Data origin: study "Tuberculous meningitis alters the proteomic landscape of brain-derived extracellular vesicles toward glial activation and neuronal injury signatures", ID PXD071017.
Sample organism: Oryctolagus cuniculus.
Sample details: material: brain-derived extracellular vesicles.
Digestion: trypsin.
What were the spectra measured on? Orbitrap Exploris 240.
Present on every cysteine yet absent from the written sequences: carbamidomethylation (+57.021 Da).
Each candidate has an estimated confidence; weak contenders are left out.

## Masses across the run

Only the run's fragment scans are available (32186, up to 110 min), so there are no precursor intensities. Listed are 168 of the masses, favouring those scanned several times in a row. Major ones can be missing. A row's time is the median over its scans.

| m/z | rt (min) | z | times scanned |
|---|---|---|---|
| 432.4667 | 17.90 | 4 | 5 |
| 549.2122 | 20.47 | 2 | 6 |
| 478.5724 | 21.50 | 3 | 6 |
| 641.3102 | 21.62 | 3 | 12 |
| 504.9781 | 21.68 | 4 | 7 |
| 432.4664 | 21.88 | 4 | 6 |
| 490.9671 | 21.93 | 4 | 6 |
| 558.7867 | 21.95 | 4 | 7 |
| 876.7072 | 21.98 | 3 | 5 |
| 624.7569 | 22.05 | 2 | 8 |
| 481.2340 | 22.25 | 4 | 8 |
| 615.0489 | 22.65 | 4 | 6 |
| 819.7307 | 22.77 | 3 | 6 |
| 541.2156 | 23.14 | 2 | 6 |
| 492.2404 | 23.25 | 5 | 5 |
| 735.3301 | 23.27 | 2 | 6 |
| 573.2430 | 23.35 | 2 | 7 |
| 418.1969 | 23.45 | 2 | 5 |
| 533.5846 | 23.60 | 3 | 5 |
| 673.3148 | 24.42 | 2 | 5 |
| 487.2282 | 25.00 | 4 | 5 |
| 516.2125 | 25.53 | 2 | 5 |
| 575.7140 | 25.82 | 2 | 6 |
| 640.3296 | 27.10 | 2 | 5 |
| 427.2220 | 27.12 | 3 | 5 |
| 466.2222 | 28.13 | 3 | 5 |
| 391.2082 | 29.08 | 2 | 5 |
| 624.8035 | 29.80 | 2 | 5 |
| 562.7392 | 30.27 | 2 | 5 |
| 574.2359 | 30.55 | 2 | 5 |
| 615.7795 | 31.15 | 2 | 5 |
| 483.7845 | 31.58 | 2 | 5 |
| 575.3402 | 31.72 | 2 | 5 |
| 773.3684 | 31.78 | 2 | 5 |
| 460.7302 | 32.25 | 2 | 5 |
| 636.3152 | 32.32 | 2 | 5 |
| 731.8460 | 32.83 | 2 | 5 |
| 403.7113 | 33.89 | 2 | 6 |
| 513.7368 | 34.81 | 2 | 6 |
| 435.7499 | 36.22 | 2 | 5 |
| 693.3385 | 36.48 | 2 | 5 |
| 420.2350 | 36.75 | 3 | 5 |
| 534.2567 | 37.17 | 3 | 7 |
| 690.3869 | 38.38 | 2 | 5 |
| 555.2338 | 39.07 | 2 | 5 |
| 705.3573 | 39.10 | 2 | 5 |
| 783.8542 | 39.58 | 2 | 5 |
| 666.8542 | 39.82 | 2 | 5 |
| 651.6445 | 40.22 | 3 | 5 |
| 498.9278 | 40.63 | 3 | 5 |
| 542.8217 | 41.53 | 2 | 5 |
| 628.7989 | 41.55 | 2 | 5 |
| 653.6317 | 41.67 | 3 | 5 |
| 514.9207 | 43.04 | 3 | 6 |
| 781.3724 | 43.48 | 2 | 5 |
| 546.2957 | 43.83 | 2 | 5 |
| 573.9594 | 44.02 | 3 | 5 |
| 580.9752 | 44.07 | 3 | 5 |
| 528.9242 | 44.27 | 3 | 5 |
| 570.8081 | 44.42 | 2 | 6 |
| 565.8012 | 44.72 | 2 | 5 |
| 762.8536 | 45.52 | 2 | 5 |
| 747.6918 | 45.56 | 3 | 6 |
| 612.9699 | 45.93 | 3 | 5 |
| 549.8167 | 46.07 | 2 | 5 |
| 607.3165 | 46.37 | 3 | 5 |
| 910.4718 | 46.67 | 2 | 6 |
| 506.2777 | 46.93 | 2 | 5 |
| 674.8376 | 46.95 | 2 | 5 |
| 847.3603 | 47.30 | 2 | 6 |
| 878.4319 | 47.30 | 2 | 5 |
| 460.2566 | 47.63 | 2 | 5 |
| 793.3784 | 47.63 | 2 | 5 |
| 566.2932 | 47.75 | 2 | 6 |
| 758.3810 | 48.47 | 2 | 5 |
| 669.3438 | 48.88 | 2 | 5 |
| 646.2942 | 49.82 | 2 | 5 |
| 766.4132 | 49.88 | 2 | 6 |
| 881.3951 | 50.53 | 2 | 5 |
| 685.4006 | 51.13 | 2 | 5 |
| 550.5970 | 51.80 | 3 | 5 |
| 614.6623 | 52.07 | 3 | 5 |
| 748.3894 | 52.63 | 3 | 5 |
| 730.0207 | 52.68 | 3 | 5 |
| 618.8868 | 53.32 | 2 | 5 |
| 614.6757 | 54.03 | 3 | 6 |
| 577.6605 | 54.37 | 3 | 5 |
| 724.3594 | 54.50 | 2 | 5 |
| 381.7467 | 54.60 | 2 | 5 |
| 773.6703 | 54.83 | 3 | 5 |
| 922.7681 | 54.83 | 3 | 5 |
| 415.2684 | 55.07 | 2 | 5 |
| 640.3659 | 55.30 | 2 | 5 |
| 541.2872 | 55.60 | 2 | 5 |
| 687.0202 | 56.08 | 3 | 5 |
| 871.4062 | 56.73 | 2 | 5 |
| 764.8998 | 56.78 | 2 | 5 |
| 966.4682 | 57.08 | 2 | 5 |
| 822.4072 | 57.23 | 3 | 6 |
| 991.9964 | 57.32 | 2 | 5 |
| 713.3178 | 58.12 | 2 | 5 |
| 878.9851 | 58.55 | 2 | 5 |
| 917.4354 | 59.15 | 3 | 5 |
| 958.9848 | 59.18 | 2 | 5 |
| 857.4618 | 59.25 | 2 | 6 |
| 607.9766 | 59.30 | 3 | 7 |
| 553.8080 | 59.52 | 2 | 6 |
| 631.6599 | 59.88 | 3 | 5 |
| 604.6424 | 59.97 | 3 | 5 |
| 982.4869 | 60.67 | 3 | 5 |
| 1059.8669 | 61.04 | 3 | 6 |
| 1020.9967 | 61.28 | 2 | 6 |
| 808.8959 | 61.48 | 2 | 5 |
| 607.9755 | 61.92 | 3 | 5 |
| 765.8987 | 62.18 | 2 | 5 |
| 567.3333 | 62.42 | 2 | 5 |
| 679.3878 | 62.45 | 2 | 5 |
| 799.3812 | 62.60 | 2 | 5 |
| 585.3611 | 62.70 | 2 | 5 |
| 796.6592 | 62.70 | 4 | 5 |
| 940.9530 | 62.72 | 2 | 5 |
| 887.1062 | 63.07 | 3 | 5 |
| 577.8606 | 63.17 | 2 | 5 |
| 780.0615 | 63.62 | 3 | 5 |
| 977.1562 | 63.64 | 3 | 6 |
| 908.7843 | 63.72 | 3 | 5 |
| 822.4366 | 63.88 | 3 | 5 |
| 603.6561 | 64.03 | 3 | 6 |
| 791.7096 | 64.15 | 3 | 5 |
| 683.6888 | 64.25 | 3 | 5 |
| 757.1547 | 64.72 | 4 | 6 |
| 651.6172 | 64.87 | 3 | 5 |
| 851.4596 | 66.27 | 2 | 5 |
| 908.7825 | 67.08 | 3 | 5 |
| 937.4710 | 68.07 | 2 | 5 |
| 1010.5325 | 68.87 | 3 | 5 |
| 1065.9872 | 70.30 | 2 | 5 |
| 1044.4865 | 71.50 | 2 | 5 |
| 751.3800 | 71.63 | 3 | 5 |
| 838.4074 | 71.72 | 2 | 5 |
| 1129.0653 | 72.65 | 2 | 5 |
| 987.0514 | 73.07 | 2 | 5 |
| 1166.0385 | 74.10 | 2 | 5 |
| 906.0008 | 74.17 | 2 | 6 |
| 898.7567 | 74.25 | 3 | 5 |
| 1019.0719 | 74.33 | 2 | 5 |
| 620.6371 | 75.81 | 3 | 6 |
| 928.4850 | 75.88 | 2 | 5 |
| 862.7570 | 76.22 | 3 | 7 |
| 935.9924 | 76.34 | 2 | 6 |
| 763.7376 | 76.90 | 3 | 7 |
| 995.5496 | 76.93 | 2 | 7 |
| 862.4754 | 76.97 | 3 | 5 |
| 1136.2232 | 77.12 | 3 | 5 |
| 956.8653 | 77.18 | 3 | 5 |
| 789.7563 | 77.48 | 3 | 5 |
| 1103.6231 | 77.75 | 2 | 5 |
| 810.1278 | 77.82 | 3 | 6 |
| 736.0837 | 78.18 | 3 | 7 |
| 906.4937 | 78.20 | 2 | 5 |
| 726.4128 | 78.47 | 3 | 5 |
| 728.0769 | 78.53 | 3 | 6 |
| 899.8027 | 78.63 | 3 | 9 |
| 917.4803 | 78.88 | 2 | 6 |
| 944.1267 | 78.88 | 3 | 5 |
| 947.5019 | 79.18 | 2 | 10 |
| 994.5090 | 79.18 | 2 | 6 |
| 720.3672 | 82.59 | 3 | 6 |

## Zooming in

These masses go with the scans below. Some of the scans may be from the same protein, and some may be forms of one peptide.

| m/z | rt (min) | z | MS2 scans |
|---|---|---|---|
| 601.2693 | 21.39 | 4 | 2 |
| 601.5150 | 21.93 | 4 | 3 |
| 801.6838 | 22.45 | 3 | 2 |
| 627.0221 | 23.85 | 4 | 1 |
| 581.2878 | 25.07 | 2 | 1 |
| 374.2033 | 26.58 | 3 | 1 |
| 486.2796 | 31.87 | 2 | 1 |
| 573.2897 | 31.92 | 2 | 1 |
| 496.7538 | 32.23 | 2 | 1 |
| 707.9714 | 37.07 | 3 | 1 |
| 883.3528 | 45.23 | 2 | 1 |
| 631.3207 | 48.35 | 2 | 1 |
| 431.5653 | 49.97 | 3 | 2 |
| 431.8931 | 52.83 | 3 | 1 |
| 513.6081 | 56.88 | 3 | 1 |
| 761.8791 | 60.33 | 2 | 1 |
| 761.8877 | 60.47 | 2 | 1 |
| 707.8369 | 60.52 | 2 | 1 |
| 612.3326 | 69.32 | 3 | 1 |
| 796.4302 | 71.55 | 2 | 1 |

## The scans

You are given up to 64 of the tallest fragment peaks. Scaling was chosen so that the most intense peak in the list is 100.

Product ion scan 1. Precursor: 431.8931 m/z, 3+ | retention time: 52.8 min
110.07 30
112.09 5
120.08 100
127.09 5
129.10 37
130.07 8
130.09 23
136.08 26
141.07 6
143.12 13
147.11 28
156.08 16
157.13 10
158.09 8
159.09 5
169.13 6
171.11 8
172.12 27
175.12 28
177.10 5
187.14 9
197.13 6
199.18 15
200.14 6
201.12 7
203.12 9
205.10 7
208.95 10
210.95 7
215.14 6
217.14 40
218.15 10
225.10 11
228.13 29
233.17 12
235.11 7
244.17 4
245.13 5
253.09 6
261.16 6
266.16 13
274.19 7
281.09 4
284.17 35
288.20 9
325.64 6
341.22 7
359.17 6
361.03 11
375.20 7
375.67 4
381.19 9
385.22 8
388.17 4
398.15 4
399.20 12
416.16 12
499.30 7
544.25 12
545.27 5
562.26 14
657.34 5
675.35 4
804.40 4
Possible sequences:
  MIGGLFIYN(+0.98)HK | confident, 99%
Protein: AP-2 complex subunit mu (AP2M1, G1SM15)
Ions assigned:
| m/z | ion |
|---|---|
| 110.07 | immonium H |
| 120.08 | immonium F |
| 129.10 | y1-H2O |
| 130.09 | y1-NH3 |
| 136.08 | immonium Y |
| 147.11 | y1 |
| 217.14 | a2 |
| 228.13 | internal-IGG |
| 245.13 | b2 |
| 266.16 | y2-H2O |
| 284.17 | y2 |
| 359.17 | b4 |
| 375.20 | internal-GGLF |
| 381.19 | y3-H2O |
| 399.20 | y3 |
| 416.16 | internal-YN(+0.98)H |
| 544.25 | y4-H2O |
| 562.26 | y4 |
| 675.35 | y5 |

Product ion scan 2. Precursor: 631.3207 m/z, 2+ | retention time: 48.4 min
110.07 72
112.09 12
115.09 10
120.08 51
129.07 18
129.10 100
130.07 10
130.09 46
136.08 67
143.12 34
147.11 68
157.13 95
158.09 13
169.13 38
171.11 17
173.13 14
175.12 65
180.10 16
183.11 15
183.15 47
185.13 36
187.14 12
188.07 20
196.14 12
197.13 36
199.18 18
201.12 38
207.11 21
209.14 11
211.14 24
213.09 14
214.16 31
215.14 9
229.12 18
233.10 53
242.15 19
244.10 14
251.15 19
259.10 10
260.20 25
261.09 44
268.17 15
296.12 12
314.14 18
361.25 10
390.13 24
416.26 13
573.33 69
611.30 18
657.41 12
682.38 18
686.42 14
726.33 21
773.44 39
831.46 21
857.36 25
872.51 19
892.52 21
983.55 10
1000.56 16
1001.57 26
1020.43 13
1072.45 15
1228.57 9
Possible sequences:
  MEEVSLPDTIK | confident, 99%
Protein: Prostaglandin reductase 2 (PTGR2, G1SRP8)
Ions assigned:
| m/z | ion |
|---|---|
| 129.10 | y1-H2O |
| 130.09 | y1-NH3 |
| 147.11 | y1 |
| 233.10 | a2 |
| 260.20 | y2 |
| 261.09 | b2 |
| 296.12 | internal-PDT-H2O |
| 314.14 | internal-PDT |
| 361.25 | y3 |
| 390.13 | b3 |
| 573.33 | y5 |
| 773.44 | y7 |
| 872.51 | y8 |
| 983.55 | y9-H2O |

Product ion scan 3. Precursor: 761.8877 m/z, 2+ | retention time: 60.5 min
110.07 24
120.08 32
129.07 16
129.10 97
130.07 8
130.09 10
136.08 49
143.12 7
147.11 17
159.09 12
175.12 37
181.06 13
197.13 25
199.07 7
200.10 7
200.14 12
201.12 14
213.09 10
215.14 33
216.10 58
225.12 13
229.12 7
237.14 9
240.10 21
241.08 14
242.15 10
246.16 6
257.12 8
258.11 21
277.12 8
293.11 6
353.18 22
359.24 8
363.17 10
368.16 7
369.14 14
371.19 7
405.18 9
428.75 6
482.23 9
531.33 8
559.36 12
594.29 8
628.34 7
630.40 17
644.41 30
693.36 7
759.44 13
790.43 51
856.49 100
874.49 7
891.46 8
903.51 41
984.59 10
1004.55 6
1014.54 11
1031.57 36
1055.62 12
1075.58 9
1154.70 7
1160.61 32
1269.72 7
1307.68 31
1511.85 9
Possible sequences:
  SQFEQLCASLLAR | confident, 99%
Protein: Heat shock 70 kDa protein 4L (HSPA4L, G1U0U5)
Ions assigned:
| m/z | ion |
|---|---|
| 120.08 | immonium F |
| 175.12 | y1 |
| 199.07 | b2-NH3 |
| 216.10 | b2 |
| 246.16 | y2 |
| 359.24 | y3 |
| 363.17 | b3 |
| 405.18 | internal-QFE |
| 559.36 | y5 |
| 630.40 | y6 |
| 790.43 | y7 |
| 903.51 | y8 |
| 1014.54 | y9-NH3 |
| 1031.57 | y9 |
| 1160.61 | y10 |
| 1307.68 | y11 |
Apparently also in the isolation window: ELQEQLAQQQVHVELDVAKPDLTAALR, 4+, precursor 761.41. Ions: b3 371.19, y6 644.41, y7 759.44, y8 856.49, y9 984.59, y10 1055.62, y12 1269.72, y14 1511.85

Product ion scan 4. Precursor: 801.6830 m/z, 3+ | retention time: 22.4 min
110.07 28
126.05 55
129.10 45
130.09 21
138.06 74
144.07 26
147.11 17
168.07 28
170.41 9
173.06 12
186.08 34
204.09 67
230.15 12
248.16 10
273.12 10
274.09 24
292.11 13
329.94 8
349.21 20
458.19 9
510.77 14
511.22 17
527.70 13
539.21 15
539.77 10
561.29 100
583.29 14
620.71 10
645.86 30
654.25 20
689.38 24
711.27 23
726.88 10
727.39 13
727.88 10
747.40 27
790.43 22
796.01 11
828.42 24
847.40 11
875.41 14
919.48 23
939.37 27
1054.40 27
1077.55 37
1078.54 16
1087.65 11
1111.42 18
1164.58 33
Possible sequences:
  ANSEHN(+0.98)GPMDGQSGTETKPDTTK | probable, 90%
  AN(+0.98)SEHNGPMDGQSGTETKPDTTK | unlikely, 5%
Protein: Heat shock 70 kDa protein 4L (HSPA4L, G1U0U5)
Ions assigned (best match):
| m/z | ion |
|---|---|
| 110.07 | immonium H |
| 129.10 | y1-H2O |
| 130.09 | y1-NH3 |
| 147.11 | y1 |
| 173.06 | internal-N(+0.98)G |
| 230.15 | y2-H2O |
| 248.16 | y2 |
| 273.12 | b3 |
| 349.21 | y3 |
| 510.77 | y9 2+ |
| 511.22 | a5 |
| 527.70 | b10 2+ |
| 539.21 | b5 |
| 561.29 | y5 |
| 654.25 | b6 |
| 689.38 | y6 |
| 711.27 | b7 |
| 790.43 | y7 |
| 796.01 | p-NH3 3+ |
| 875.41 | y17 2+ |
| 919.48 | y8 |
| 939.37 | b9 |
| 1054.40 | b10 |
| 1077.55 | y10 |
| 1111.42 | b11 |
| 1164.58 | y11 |

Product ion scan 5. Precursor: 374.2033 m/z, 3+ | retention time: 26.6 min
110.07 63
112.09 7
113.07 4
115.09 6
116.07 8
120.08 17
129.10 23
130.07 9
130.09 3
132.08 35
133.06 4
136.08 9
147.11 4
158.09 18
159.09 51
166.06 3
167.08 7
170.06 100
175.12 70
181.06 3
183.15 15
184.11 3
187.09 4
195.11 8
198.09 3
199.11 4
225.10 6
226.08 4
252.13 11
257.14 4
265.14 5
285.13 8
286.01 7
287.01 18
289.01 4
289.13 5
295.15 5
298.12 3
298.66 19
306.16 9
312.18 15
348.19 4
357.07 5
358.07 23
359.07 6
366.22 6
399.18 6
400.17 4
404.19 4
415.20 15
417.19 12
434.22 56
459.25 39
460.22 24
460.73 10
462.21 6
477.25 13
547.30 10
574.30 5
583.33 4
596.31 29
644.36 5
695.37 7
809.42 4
Possible sequences:
  KYGQPIQMR | confident, 99%
Protein: Heat shock 70 kDa protein 4L (HSPA4L, G1U0U5)
Ions assigned:
| m/z | ion |
|---|---|
| 112.09 | immonium R-NH3 |
| 136.08 | immonium Y |
| 158.09 | y1-NH3 |
| 175.12 | y1 |
| 289.13 | y2-NH3 |
| 306.16 | y2 |
| 417.19 | y3-NH3 |
| 434.22 | y3 |
| 460.22 | b4-NH3 |
| 477.25 | b4 |
| 547.30 | y4 |
| 574.30 | b5 |
| 644.36 | y5 |

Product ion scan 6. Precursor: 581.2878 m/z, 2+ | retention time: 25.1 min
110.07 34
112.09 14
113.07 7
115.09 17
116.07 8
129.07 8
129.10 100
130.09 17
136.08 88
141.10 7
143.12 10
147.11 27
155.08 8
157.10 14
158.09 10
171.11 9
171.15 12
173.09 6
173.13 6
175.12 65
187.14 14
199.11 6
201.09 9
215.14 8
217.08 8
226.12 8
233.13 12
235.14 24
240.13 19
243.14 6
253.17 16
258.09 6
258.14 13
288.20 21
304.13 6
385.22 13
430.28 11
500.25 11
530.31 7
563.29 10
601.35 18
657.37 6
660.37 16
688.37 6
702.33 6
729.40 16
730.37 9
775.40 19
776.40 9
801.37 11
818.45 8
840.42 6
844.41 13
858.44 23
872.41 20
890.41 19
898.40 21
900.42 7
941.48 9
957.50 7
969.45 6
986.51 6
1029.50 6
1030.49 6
Possible sequences:
  GVM(+15.99)EQANLQR | confident, 99%
Protein: Heat shock 70 kDa protein 4L (HSPA4L, G1U0U5)
Ions assigned:
| m/z | ion |
|---|---|
| 112.09 | immonium R-NH3 |
| 129.10 | a2 |
| 157.10 | b2 |
| 158.09 | y1-NH3 |
| 175.12 | y1 |
| 240.13 | b3-CH4SO |
| 304.13 | b3 |
| 530.31 | y4 |
| 601.35 | y5 |
| 729.40 | y6 |
| 858.44 | y7 |
| 941.48 | y8-CH4SO |
| 969.45 | b9-H2O |
Apparently also in the isolation window: LRDDTEAAIR, 2+, precursor 580.31. Ions: y2 288.20, b3 385.22, y4 430.28, b4 500.25, y6 660.37, b7 801.37, b8 872.41

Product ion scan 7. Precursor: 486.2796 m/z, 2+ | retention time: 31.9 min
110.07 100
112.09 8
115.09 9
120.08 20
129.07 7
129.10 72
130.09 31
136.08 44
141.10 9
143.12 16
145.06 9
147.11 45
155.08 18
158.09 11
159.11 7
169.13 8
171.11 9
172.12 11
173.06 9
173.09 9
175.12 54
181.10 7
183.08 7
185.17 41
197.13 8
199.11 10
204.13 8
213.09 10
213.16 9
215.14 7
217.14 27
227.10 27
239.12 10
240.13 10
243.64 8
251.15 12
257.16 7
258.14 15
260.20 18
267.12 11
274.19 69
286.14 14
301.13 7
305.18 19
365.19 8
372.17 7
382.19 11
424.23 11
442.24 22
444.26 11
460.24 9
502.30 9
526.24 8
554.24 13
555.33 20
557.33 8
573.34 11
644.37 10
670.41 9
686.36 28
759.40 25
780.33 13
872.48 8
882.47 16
Possible sequences:
  VLDAAGANLK | confident, 99%
Protein: Glyoxylate reductase/hydroxypyruvate reductase (GRHPR, G1SS85)
Ions assigned:
| m/z | ion |
|---|---|
| 129.10 | y1-H2O |
| 130.09 | y1-NH3 |
| 147.11 | y1 |
| 185.17 | a2 |
| 213.16 | b2 |
| 260.20 | y2 |
| 502.30 | y5 |
| 573.34 | y6 |
| 644.37 | y7 |
| 759.40 | y8 |
| 872.48 | y9 |

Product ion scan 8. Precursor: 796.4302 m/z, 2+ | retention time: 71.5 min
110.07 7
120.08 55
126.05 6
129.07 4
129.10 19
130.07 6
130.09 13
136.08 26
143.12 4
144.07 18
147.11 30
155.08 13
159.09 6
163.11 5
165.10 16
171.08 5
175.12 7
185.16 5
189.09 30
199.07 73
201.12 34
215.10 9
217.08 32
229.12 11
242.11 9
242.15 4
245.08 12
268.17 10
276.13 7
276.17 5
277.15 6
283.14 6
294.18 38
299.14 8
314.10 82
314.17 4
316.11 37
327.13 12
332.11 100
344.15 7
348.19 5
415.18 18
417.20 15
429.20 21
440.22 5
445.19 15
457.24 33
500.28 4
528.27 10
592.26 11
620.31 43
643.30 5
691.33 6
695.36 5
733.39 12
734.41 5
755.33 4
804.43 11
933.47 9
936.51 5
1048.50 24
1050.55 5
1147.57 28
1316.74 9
Possible sequences:
  FQPGILQLSQWFK | probable, 90%
Protein: Prostaglandin reductase 2 (PTGR2, G1SRP8)
Ions assigned:
| m/z | ion |
|---|---|
| 120.08 | immonium F |
| 129.10 | y1-H2O |
| 130.09 | y1-NH3 |
| 147.11 | y1 |
| 159.09 | immonium W |
| 276.13 | b2 |
| 276.17 | y2-H2O |
| 277.15 | y2-NH3 |
| 294.18 | y2 |
| 695.36 | y5 |
| 936.51 | y7 |
| 1316.74 | y11 |
Apparently also in the isolation window: DTDIVDEAIYYFK, 2+, precursor 796.38. Ions: b2 217.08, b3 332.11, b4 445.19, y3 457.24, y4 620.31, y5 733.39, y6 804.43, y7 933.47, y8 1048.50, y9 1147.57

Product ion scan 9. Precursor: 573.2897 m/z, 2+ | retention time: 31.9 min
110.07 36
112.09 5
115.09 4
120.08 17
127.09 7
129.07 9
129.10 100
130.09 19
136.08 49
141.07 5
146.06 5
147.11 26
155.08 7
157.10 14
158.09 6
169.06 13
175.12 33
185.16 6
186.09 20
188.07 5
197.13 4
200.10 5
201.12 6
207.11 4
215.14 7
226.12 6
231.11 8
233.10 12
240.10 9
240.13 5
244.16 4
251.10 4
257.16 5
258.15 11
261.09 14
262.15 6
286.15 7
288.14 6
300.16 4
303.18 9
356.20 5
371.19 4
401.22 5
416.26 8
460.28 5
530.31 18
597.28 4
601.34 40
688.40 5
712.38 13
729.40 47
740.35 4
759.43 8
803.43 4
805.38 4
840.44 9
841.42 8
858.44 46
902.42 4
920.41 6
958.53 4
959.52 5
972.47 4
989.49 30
Against scan 6, the neutral mass is about 16.00 Da lighter. Shared peaks include scan 6's b2, y1, y4, y5, y6 and y7. Moved by the same mass: scan 6's b3 to 288.14.
Possible sequences:
  GVMEQANLQR | confident, 99%
Protein: Heat shock 70 kDa protein 4L (HSPA4L, G1U0U5)
Ions assigned:
| m/z | ion |
|---|---|
| 112.09 | immonium R-NH3 |
| 129.10 | a2 |
| 157.10 | b2 |
| 158.09 | y1-NH3 |
| 175.12 | y1 |
| 186.09 | internal-AN |
| 200.10 | internal-QA |
| 233.10 | internal-ME-CO |
| 261.09 | internal-ME |
| 286.15 | y2-NH3 |
| 288.14 | b3 |
| 303.18 | y2 |
| 416.26 | y3 |
| 530.31 | y4 |
| 601.34 | y5 |
| 712.38 | y6-NH3 |
| 729.40 | y6 |
| 840.44 | y7-H2O |
| 841.42 | y7-NH3 |
| 858.44 | y7 |
| 989.49 | y8 |

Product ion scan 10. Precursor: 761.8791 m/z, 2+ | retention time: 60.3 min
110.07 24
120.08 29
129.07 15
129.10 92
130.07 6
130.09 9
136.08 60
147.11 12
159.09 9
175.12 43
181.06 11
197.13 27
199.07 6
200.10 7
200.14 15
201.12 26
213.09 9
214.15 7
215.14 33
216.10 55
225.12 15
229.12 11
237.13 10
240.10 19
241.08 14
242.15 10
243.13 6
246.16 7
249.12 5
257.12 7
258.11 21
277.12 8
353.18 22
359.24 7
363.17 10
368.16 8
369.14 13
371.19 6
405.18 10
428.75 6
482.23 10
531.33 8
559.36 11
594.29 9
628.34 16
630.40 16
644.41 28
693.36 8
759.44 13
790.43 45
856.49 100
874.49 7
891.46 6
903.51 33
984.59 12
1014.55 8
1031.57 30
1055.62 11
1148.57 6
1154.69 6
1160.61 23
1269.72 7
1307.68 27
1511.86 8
Same precursor as scan 3 and at about the same time. The peaks in common include scan 3's y3, y5, y6, y7, y8, y9, y10 and y11.
Possible sequences:
  SQFEQLCASLLAR | probable, 90%
Protein: Heat shock 70 kDa protein 4L (HSPA4L, G1U0U5)
Ions assigned:
| m/z | ion |
|---|---|
| 120.08 | immonium F |
| 175.12 | y1 |
| 199.07 | b2-NH3 |
| 216.10 | b2 |
| 246.16 | y2 |
| 359.24 | y3 |
| 363.17 | b3 |
| 405.18 | internal-QFE |
| 559.36 | y5 |
| 630.40 | y6 |
| 790.43 | y7 |
| 903.51 | y8 |
| 1014.55 | y9-NH3 |
| 1031.57 | y9 |
| 1160.61 | y10 |
| 1307.68 | y11 |
Apparently also in the isolation window: ELQEQLAQQQVHVELDVAKPDLTAALR, 4+, precursor 761.41. Ions: b2 243.13, b3 371.19, y5 531.33, y6 644.41, y7 759.44, y8 856.49, y9 984.59, y10 1055.62, y11 1154.69, y12 1269.72, y14 1511.86

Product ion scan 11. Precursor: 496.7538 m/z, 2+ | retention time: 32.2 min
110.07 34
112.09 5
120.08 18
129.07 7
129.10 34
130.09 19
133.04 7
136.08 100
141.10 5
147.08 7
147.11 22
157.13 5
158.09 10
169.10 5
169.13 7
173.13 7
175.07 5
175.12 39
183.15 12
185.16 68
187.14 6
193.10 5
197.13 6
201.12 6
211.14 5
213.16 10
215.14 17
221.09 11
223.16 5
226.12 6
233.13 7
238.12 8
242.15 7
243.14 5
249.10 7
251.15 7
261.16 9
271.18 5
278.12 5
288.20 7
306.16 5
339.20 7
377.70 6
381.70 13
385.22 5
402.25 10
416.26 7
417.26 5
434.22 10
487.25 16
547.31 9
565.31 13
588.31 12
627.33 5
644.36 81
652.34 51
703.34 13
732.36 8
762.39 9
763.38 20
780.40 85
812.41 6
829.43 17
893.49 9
Compared with scan 5, the neutral mass is about 128.10 Da lighter. The peaks in common include scan 5's y1, y2, y3, y4 and y5.
Possible sequences:
  YGQPIQMR | confident, 99%
Protein: Heat shock 70 kDa protein 4L (HSPA4L, G1U0U5)
Ions assigned:
| m/z | ion |
|---|---|
| 112.09 | immonium R-NH3 |
| 136.08 | immonium Y |
| 158.09 | y1-NH3 |
| 175.12 | y1 |
| 193.10 | a2 |
| 221.09 | b2 |
| 306.16 | y2 |
| 339.20 | internal-QPI |
| 434.22 | y3 |
| 547.31 | y4 |
| 627.33 | y5-NH3 |
| 644.36 | y5 |
| 812.41 | y7-NH3 |
| 829.43 | y7 |
Apparently also in the isolation window: VIQSYNIR, 2+, precursor 496.78. Ions: b2 213.16, y2 288.20, y3 402.25, y4 565.31, y5 652.34, y6 780.40, y7 893.49

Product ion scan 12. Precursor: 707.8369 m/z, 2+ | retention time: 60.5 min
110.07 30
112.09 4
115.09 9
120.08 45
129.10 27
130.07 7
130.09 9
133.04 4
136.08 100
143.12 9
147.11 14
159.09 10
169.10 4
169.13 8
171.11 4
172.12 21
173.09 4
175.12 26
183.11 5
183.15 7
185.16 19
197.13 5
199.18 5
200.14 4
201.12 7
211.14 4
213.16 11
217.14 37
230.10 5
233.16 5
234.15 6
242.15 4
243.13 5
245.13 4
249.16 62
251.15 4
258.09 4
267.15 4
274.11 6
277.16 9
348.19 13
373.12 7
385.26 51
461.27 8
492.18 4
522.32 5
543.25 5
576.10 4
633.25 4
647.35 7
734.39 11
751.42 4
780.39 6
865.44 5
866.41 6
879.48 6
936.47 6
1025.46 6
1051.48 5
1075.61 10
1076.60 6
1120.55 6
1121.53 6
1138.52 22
Possible sequences:
  YISDAMSWLNSK | confident, 99%
Protein: Heat shock 70 kDa protein 4L (HSPA4L, G1U0U5)
Ions assigned:
| m/z | ion |
|---|---|
| 129.10 | y1-H2O |
| 130.09 | y1-NH3 |
| 136.08 | immonium Y |
| 147.11 | y1 |
| 159.09 | immonium W |
| 234.15 | y2 |
| 249.16 | a2 |
| 277.16 | b2 |
| 348.19 | y3 |
| 461.27 | y4 |
| 647.35 | y5 |
| 734.39 | y6 |
| 936.47 | y8 |
| 1051.48 | y9 |
| 1138.52 | y10 |

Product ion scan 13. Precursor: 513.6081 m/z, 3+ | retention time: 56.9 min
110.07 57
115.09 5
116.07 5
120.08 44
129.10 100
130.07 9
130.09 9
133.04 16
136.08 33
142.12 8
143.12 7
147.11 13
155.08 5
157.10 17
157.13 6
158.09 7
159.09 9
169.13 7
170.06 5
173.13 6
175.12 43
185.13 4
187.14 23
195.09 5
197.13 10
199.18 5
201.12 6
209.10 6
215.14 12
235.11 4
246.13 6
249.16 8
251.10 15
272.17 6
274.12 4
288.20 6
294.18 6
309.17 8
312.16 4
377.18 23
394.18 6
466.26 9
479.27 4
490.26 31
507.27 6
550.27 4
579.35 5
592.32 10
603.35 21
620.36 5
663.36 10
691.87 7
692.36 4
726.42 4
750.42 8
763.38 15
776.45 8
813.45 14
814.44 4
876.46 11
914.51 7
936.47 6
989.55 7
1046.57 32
Possible sequences:
  GVAGAHGLLCLLSDR | confident, 99%
Protein: Glyoxylate reductase/hydroxypyruvate reductase (GRHPR, G1SS85)
Ions assigned:
| m/z | ion |
|---|---|
| 110.07 | immonium H |
| 129.10 | a2 |
| 133.04 | immonium C(cam) |
| 157.10 | b2 |
| 158.09 | y1-NH3 |
| 173.13 | internal-LS-CO |
| 175.12 | y1 |
| 195.09 | internal-HG |
| 201.12 | internal-LS |
| 209.10 | internal-AH |
| 246.13 | internal-LC-CO |
| 274.12 | internal-LC |
| 377.18 | y3 |
| 490.26 | y4 |
| 550.27 | b7 |
| 592.32 | y10 2+ |
| 603.35 | y5 |
| 663.36 | b8 |
| 691.87 | y13 2+ |
| 763.38 | y6 |
| 776.45 | b9 |
| 876.46 | y7 |
| 936.47 | b10 |
| 989.55 | y8 |
| 1046.57 | y9 |
Apparently also in the isolation window: LTSFITAFK, 2+, precursor 514.30. Ions: y1 147.11, b2 215.14, y2 294.18, y4 466.26, y5 579.35, y6 726.42, y7 813.45

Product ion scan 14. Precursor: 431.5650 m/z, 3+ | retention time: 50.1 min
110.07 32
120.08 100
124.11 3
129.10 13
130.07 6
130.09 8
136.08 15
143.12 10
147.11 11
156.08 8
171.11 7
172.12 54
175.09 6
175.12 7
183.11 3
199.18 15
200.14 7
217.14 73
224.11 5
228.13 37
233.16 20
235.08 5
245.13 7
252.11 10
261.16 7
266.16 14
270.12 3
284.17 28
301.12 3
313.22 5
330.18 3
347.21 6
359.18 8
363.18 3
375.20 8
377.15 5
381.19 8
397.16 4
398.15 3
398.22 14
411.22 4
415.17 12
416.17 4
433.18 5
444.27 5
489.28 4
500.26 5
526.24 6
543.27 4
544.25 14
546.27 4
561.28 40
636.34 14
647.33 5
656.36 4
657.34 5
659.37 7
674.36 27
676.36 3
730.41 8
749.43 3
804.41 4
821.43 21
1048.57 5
Against scan 1, this peptide measures about 0.98 Da lighter. Recurring here: that scan's b2, b4, y1 and y2. Shifted by that mass: that scan's y3 to 398.22, y4 to 561.28, y5 to 674.36.
Possible sequences:
  MIGGLFIYNHK | confident, 99%
Protein: AP-2 complex subunit mu (AP2M1, G1SM15)
Ions assigned:
| m/z | ion |
|---|---|
| 110.07 | immonium H |
| 120.08 | immonium F |
| 129.10 | y1-H2O |
| 130.09 | y1-NH3 |
| 136.08 | immonium Y |
| 143.12 | internal-IG-CO |
| 147.11 | y1 |
| 171.11 | internal-IG |
| 217.14 | a2 |
| 224.11 | internal-NH-CO |
| 228.13 | internal-IGG |
| 233.16 | internal-LF-CO |
| 245.13 | b2 |
| 252.11 | internal-NH |
| 261.16 | internal-LF |
| 266.16 | y2-H2O |
| 284.17 | y2 |
| 359.18 | b4 |
| 375.20 | internal-GGLF |
| 381.19 | y3-NH3 |
| 398.22 | y3 |
| 411.22 | y6 2+ |
| 415.17 | internal-YNH |
| 543.27 | y4-H2O |
| 544.25 | y4-NH3 |
| 561.28 | y4 |
| 657.34 | y5-NH3 |
| 674.36 | y5 |
| 804.41 | y6-NH3 |
| 821.43 | y6 |
| 1048.57 | y9 |

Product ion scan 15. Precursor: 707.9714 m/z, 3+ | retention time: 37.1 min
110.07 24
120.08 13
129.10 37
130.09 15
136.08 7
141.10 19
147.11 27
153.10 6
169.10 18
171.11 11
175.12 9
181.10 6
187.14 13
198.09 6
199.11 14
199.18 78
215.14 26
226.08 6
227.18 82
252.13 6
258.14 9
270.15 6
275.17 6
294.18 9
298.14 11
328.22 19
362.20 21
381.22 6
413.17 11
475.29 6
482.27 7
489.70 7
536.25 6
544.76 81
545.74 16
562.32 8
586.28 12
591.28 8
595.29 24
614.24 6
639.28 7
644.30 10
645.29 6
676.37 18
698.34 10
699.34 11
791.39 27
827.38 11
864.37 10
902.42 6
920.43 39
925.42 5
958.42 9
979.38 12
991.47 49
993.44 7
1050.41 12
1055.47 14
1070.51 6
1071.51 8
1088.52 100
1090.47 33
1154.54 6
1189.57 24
Possible sequences:
  QNLEGDHSDAPMETDTSFK | probable, 90%
Protein: Heat shock 70 kDa protein 4L (HSPA4L, G1U0U5)
Ions assigned:
| m/z | ion |
|---|---|
| 110.07 | immonium H |
| 120.08 | immonium F |
| 129.10 | y1-H2O |
| 130.09 | y1-NH3 |
| 147.11 | y1 |
| 226.08 | b2-NH3 |
| 294.18 | y2 |
| 381.22 | y3 |
| 482.27 | y4 |
| 489.70 | b9-H2O 2+ |
| 639.28 | b6-H2O |
| 698.34 | y6 |
| 827.38 | y7 |
| 958.42 | y8 |
| 979.38 | b9-NH3 |
| 1050.41 | b10-NH3 |
| 1055.47 | y9 |

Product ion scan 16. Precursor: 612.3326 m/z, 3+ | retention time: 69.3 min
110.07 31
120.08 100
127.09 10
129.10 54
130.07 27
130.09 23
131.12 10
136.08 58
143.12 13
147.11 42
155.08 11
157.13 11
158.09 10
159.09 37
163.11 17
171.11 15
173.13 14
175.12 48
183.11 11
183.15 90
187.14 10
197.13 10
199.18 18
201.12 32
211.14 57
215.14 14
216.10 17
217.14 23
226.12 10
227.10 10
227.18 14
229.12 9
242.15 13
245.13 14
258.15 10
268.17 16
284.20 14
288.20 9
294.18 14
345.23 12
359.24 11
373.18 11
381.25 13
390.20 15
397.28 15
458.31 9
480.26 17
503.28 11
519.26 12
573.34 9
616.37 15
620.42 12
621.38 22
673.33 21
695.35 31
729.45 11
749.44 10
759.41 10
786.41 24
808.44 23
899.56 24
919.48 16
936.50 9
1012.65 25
Against scan 8, the neutral mass is about 243.13 Da heavier. Recurring here: scan 8's y1, y2, y5 and y7. Moved by the same mass: that scan's b2 to 519.26 (b4 here).
Possible sequences:
  DKFQPGILQLSQWFK | confident, 99%
Protein: Prostaglandin reductase 2 (PTGR2, G1SRP8)
Ions assigned:
| m/z | ion |
|---|---|
| 120.08 | immonium F |
| 129.10 | y1-H2O |
| 130.09 | y1-NH3 |
| 147.11 | y1 |
| 159.09 | immonium W |
| 226.12 | b2-H2O |
| 227.10 | b2-NH3 |
| 268.17 | internal-PGI |
| 284.20 | internal-GIL |
| 294.18 | y2 |
| 381.25 | internal-PGIL |
| 480.26 | y3 |
| 519.26 | b4 |
| 673.33 | b6 |
| 695.35 | y5 |
| 786.41 | b7 |
| 808.44 | y6 |
| 919.48 | y7-NH3 |
| 936.50 | y7 |

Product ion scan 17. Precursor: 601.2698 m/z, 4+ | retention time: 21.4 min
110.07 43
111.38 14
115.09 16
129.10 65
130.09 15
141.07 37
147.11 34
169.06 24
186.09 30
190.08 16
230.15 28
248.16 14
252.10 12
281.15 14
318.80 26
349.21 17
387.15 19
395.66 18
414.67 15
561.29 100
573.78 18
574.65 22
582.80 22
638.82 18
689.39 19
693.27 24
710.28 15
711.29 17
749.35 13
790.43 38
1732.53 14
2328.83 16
Against scan 4, this peptide measures about 0.98 Da lighter. Recurring here: that scan's y1, y2, y3, y5, y6 and y7. Shifted by that mass: scan 4's b7 to 710.28.
Possible sequences:
  ANSEHNGPMDGQSGTETKPDTTK | probable, 90%
Protein: Heat shock 70 kDa protein 4L (HSPA4L, G1U0U5)
Ions assigned:
| m/z | ion |
|---|---|
| 110.07 | immonium H |
| 129.10 | y1-H2O |
| 130.09 | y1-NH3 |
| 147.11 | y1 |
| 169.06 | b2-NH3 |
| 186.09 | b2 |
| 230.15 | y2-H2O |
| 248.16 | y2 |
| 281.15 | y5 2+ |
| 349.21 | y3 |
| 395.66 | b8-NH3 2+ |
| 561.29 | y5 |
| 573.78 | y11-H2O 2+ |
| 582.80 | y11 2+ |
| 689.39 | y6 |
| 693.27 | b7-NH3 |
| 710.28 | b7 |
| 790.43 | y7 |

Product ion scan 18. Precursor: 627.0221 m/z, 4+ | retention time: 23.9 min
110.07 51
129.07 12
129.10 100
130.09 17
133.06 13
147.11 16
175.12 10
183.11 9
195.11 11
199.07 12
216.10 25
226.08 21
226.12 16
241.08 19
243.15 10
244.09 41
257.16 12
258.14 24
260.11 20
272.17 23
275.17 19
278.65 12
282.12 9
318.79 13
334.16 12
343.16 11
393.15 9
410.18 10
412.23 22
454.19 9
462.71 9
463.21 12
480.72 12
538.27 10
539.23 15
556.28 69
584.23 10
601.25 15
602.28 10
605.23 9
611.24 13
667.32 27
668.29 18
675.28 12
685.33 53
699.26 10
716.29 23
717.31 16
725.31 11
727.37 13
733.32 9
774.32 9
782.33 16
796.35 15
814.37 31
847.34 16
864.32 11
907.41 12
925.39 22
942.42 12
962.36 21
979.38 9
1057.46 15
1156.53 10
Possible sequences:
  NENKDDMDKMQVDQEEGSHQK | confident, 99%
Protein: Heat shock 70 kDa protein 4L (HSPA4L, G1U0U5)
Ions assigned:
| m/z | ion |
|---|---|
| 110.07 | immonium H |
| 129.10 | y1-H2O |
| 130.09 | y1-NH3 |
| 147.11 | y1 |
| 216.10 | a2 |
| 226.08 | b2-H2O |
| 243.15 | internal-NK |
| 244.09 | b2 |
| 257.16 | y2-H2O |
| 258.14 | y2-NH3 |
| 260.11 | internal-MQ |
| 275.17 | y2 |
| 278.65 | y5 2+ |
| 282.12 | internal-GSH |
| 334.16 | y6-H2O 2+ |
| 343.16 | y6 2+ |
| 410.18 | internal-GSHQ |
| 412.23 | y3 |
| 462.71 | y8-H2O 2+ |
| 463.21 | y8-NH3 2+ |
| 538.27 | y5-H2O |
| 556.28 | y5 |
| 584.23 | b5-NH3 |
| 601.25 | b5 |
| 611.24 | b10 2+ |
| 667.32 | y6-H2O |
| 668.29 | y6-NH3 |
| 675.28 | b11 2+ |
| 685.33 | y6 |
| 699.26 | b6-NH3 |
| 716.29 | b6 |
| 782.33 | b13 2+ |
| 796.35 | y7-H2O |
| 814.37 | y7 |
| 847.34 | b7 |
| 925.39 | y8-NH3 |
| 942.42 | y8 |
| 962.36 | b8 |
| 1057.46 | y9 |
| 1156.53 | y10 |

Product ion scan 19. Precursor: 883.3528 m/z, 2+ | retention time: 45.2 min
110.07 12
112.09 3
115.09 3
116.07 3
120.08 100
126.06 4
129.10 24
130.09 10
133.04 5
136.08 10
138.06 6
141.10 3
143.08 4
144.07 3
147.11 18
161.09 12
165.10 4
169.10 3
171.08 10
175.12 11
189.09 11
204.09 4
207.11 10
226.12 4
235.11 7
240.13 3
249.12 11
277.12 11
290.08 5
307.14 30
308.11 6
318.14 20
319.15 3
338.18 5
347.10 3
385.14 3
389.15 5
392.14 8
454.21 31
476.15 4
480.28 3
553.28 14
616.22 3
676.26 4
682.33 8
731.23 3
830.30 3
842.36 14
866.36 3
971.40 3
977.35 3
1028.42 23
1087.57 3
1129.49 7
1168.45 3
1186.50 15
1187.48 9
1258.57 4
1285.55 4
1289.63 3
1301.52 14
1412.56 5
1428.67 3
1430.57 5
Possible sequences:
  TSFEDGTGECEVFCK | confident, 99%
Protein: Heat shock 70 kDa protein 4L (HSPA4L, G1U0U5)
Ions assigned:
| m/z | ion |
|---|---|
| 120.08 | immonium F |
| 129.10 | y1-H2O |
| 130.09 | y1-NH3 |
| 133.04 | immonium C(cam) |
| 147.11 | y1 |
| 161.09 | a2 |
| 171.08 | b2-H2O |
| 189.09 | b2 |
| 207.11 | internal-SF-CO |
| 235.11 | internal-SF |
| 249.12 | internal-FE-CO |
| 277.12 | internal-FE |
| 290.08 | internal-EC |
| 307.14 | y2 |
| 308.11 | internal-FC |
| 318.14 | b3-H2O |
| 347.10 | internal-GEC |
| 389.15 | internal-CEV |
| 392.14 | internal-FED |
| 454.21 | y3 |
| 476.15 | internal-GECE |
| 553.28 | y4 |
| 682.33 | y5 |
| 842.36 | y6 |
| 971.40 | y7 |
| 1028.42 | y8 |
| 1129.49 | y9 |
| 1168.45 | y10-H2O |
| 1186.50 | y10 |
| 1301.52 | y11 |
| 1412.56 | y12-H2O |
| 1430.57 | y12 |

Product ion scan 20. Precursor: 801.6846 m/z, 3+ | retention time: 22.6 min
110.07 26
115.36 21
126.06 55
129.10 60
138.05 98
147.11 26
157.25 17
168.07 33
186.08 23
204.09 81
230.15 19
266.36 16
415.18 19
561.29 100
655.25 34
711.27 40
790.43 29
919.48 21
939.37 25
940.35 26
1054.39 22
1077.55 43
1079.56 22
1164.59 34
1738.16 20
Same precursor as scan 4 and at about the same time. Shared peaks include that scan's b9, b10, y1, y5, y7, y8, y10 and y11.
Possible sequences:
  ANSEHN(+0.98)GPMDGQSGTETKPDTTK | possible, 55%
  AN(+0.98)SEHNGPMDGQSGTETKPDTTK | unlikely, 30%
Protein: Heat shock 70 kDa protein 4L (HSPA4L, G1U0U5)
Ions assigned (best match):
| m/z | ion |
|---|---|
| 110.07 | immonium H |
| 129.10 | y1-H2O |
| 147.11 | y1 |
| 230.15 | y2-H2O |
| 415.18 | internal-PDTT |
| 561.29 | y5 |
| 655.25 | b13-NH3 2+ |
| 711.27 | b7 |
| 790.43 | y7 |
| 919.48 | y8 |
| 939.37 | b9 |
| 1054.39 | b10 |
| 1077.55 | y10 |
| 1164.59 | y11 |

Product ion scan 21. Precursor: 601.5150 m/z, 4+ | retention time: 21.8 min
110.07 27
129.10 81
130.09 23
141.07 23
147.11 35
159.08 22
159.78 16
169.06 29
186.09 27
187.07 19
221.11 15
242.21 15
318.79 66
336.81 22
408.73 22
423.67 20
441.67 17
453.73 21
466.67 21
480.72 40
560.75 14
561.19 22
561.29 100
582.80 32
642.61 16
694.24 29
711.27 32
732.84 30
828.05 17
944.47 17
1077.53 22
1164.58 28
Same neutral mass as scan 4, at another charge. Shared peaks include scan 4's b7, y1, y5, y10 and y11.
Possible sequences:
  ANSEHN(+0.98)GPMDGQSGTETKPDTTK | likely, 75%
  AN(+0.98)SEHNGPMDGQSGTETKPDTTK | unlikely, 15%
Protein: Heat shock 70 kDa protein 4L (HSPA4L, G1U0U5)
Ions assigned (best match):
| m/z | ion |
|---|---|
| 110.07 | immonium H |
| 129.10 | y1-H2O |
| 130.09 | y1-NH3 |
| 141.07 | internal-GT-H2O |
| 147.11 | y1 |
| 159.08 | internal-GT |
| 169.06 | b2-NH3 |
| 186.09 | b2 |
| 561.29 | y5 |
| 582.80 | y11 2+ |
| 694.24 | b7-NH3 |
| 711.27 | b7 |
| 732.84 | y14 2+ |
| 1077.53 | y10 |
| 1164.58 | y11 |

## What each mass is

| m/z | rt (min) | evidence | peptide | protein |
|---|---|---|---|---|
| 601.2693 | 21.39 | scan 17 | ANSEHNGPMDGQSGTETKPDTTK | HSPA4L |
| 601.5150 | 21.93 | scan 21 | ANSEHN(+0.98)GPMDGQSGTETKPDTTK (uncertain) | HSPA4L |
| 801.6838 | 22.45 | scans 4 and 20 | ANSEHN(+0.98)GPMDGQSGTETKPDTTK (site uncertain) | HSPA4L |
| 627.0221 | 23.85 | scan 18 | NENKDDMDKMQVDQEEGSHQK | HSPA4L |
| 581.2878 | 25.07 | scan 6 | GVM(+15.99)EQANLQR | HSPA4L |
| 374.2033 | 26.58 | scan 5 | KYGQPIQMR | HSPA4L |
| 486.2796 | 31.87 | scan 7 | VLDAAGANLK | GRHPR |
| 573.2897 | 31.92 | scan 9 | GVMEQANLQR | HSPA4L |
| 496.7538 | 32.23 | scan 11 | YGQPIQMR | HSPA4L |
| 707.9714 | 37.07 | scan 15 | QNLEGDHSDAPMETDTSFK | HSPA4L |
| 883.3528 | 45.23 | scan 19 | TSFEDGTGECEVFCK | HSPA4L |
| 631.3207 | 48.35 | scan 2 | MEEVSLPDTIK | PTGR2 |
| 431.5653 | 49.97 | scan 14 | MIGGLFIYNHK | AP2M1 |
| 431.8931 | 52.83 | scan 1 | MIGGLFIYN(+0.98)HK | AP2M1 |
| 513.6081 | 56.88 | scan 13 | GVAGAHGLLCLLSDR | GRHPR |
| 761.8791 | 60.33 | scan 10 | SQFEQLCASLLAR | HSPA4L |
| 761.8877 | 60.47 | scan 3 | SQFEQLCASLLAR | HSPA4L |
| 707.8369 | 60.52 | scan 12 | YISDAMSWLNSK | HSPA4L |
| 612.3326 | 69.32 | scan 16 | DKFQPGILQLSQWFK | PTGR2 |
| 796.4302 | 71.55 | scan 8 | FQPGILQLSQWFK | PTGR2 |

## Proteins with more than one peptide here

- Scans 2, 8 and 16: 3 peptides of Prostaglandin reductase 2 (PTGR2, G1SRP8). These scans cover residues 25-35 and 294-308 of its 351 residues.
- Scans 3, 4, 5, 6, 9, 10, 11, 12, 15, 17, 18, 19, 20 and 21: 9 peptides of Heat shock 70 kDa protein 4L (HSPA4L, G1U0U5). These scans cover residues 469-481, 488-497, 573-587, 666-705, 849-857, 906-917 and 968-990 of its 1005 residues.
- Scans 7 and 13: 2 peptides of Glyoxylate reductase/hydroxypyruvate reductase (GRHPR, G1SS85). These scans cover residues 173-187 and 192-201 of its 453 residues.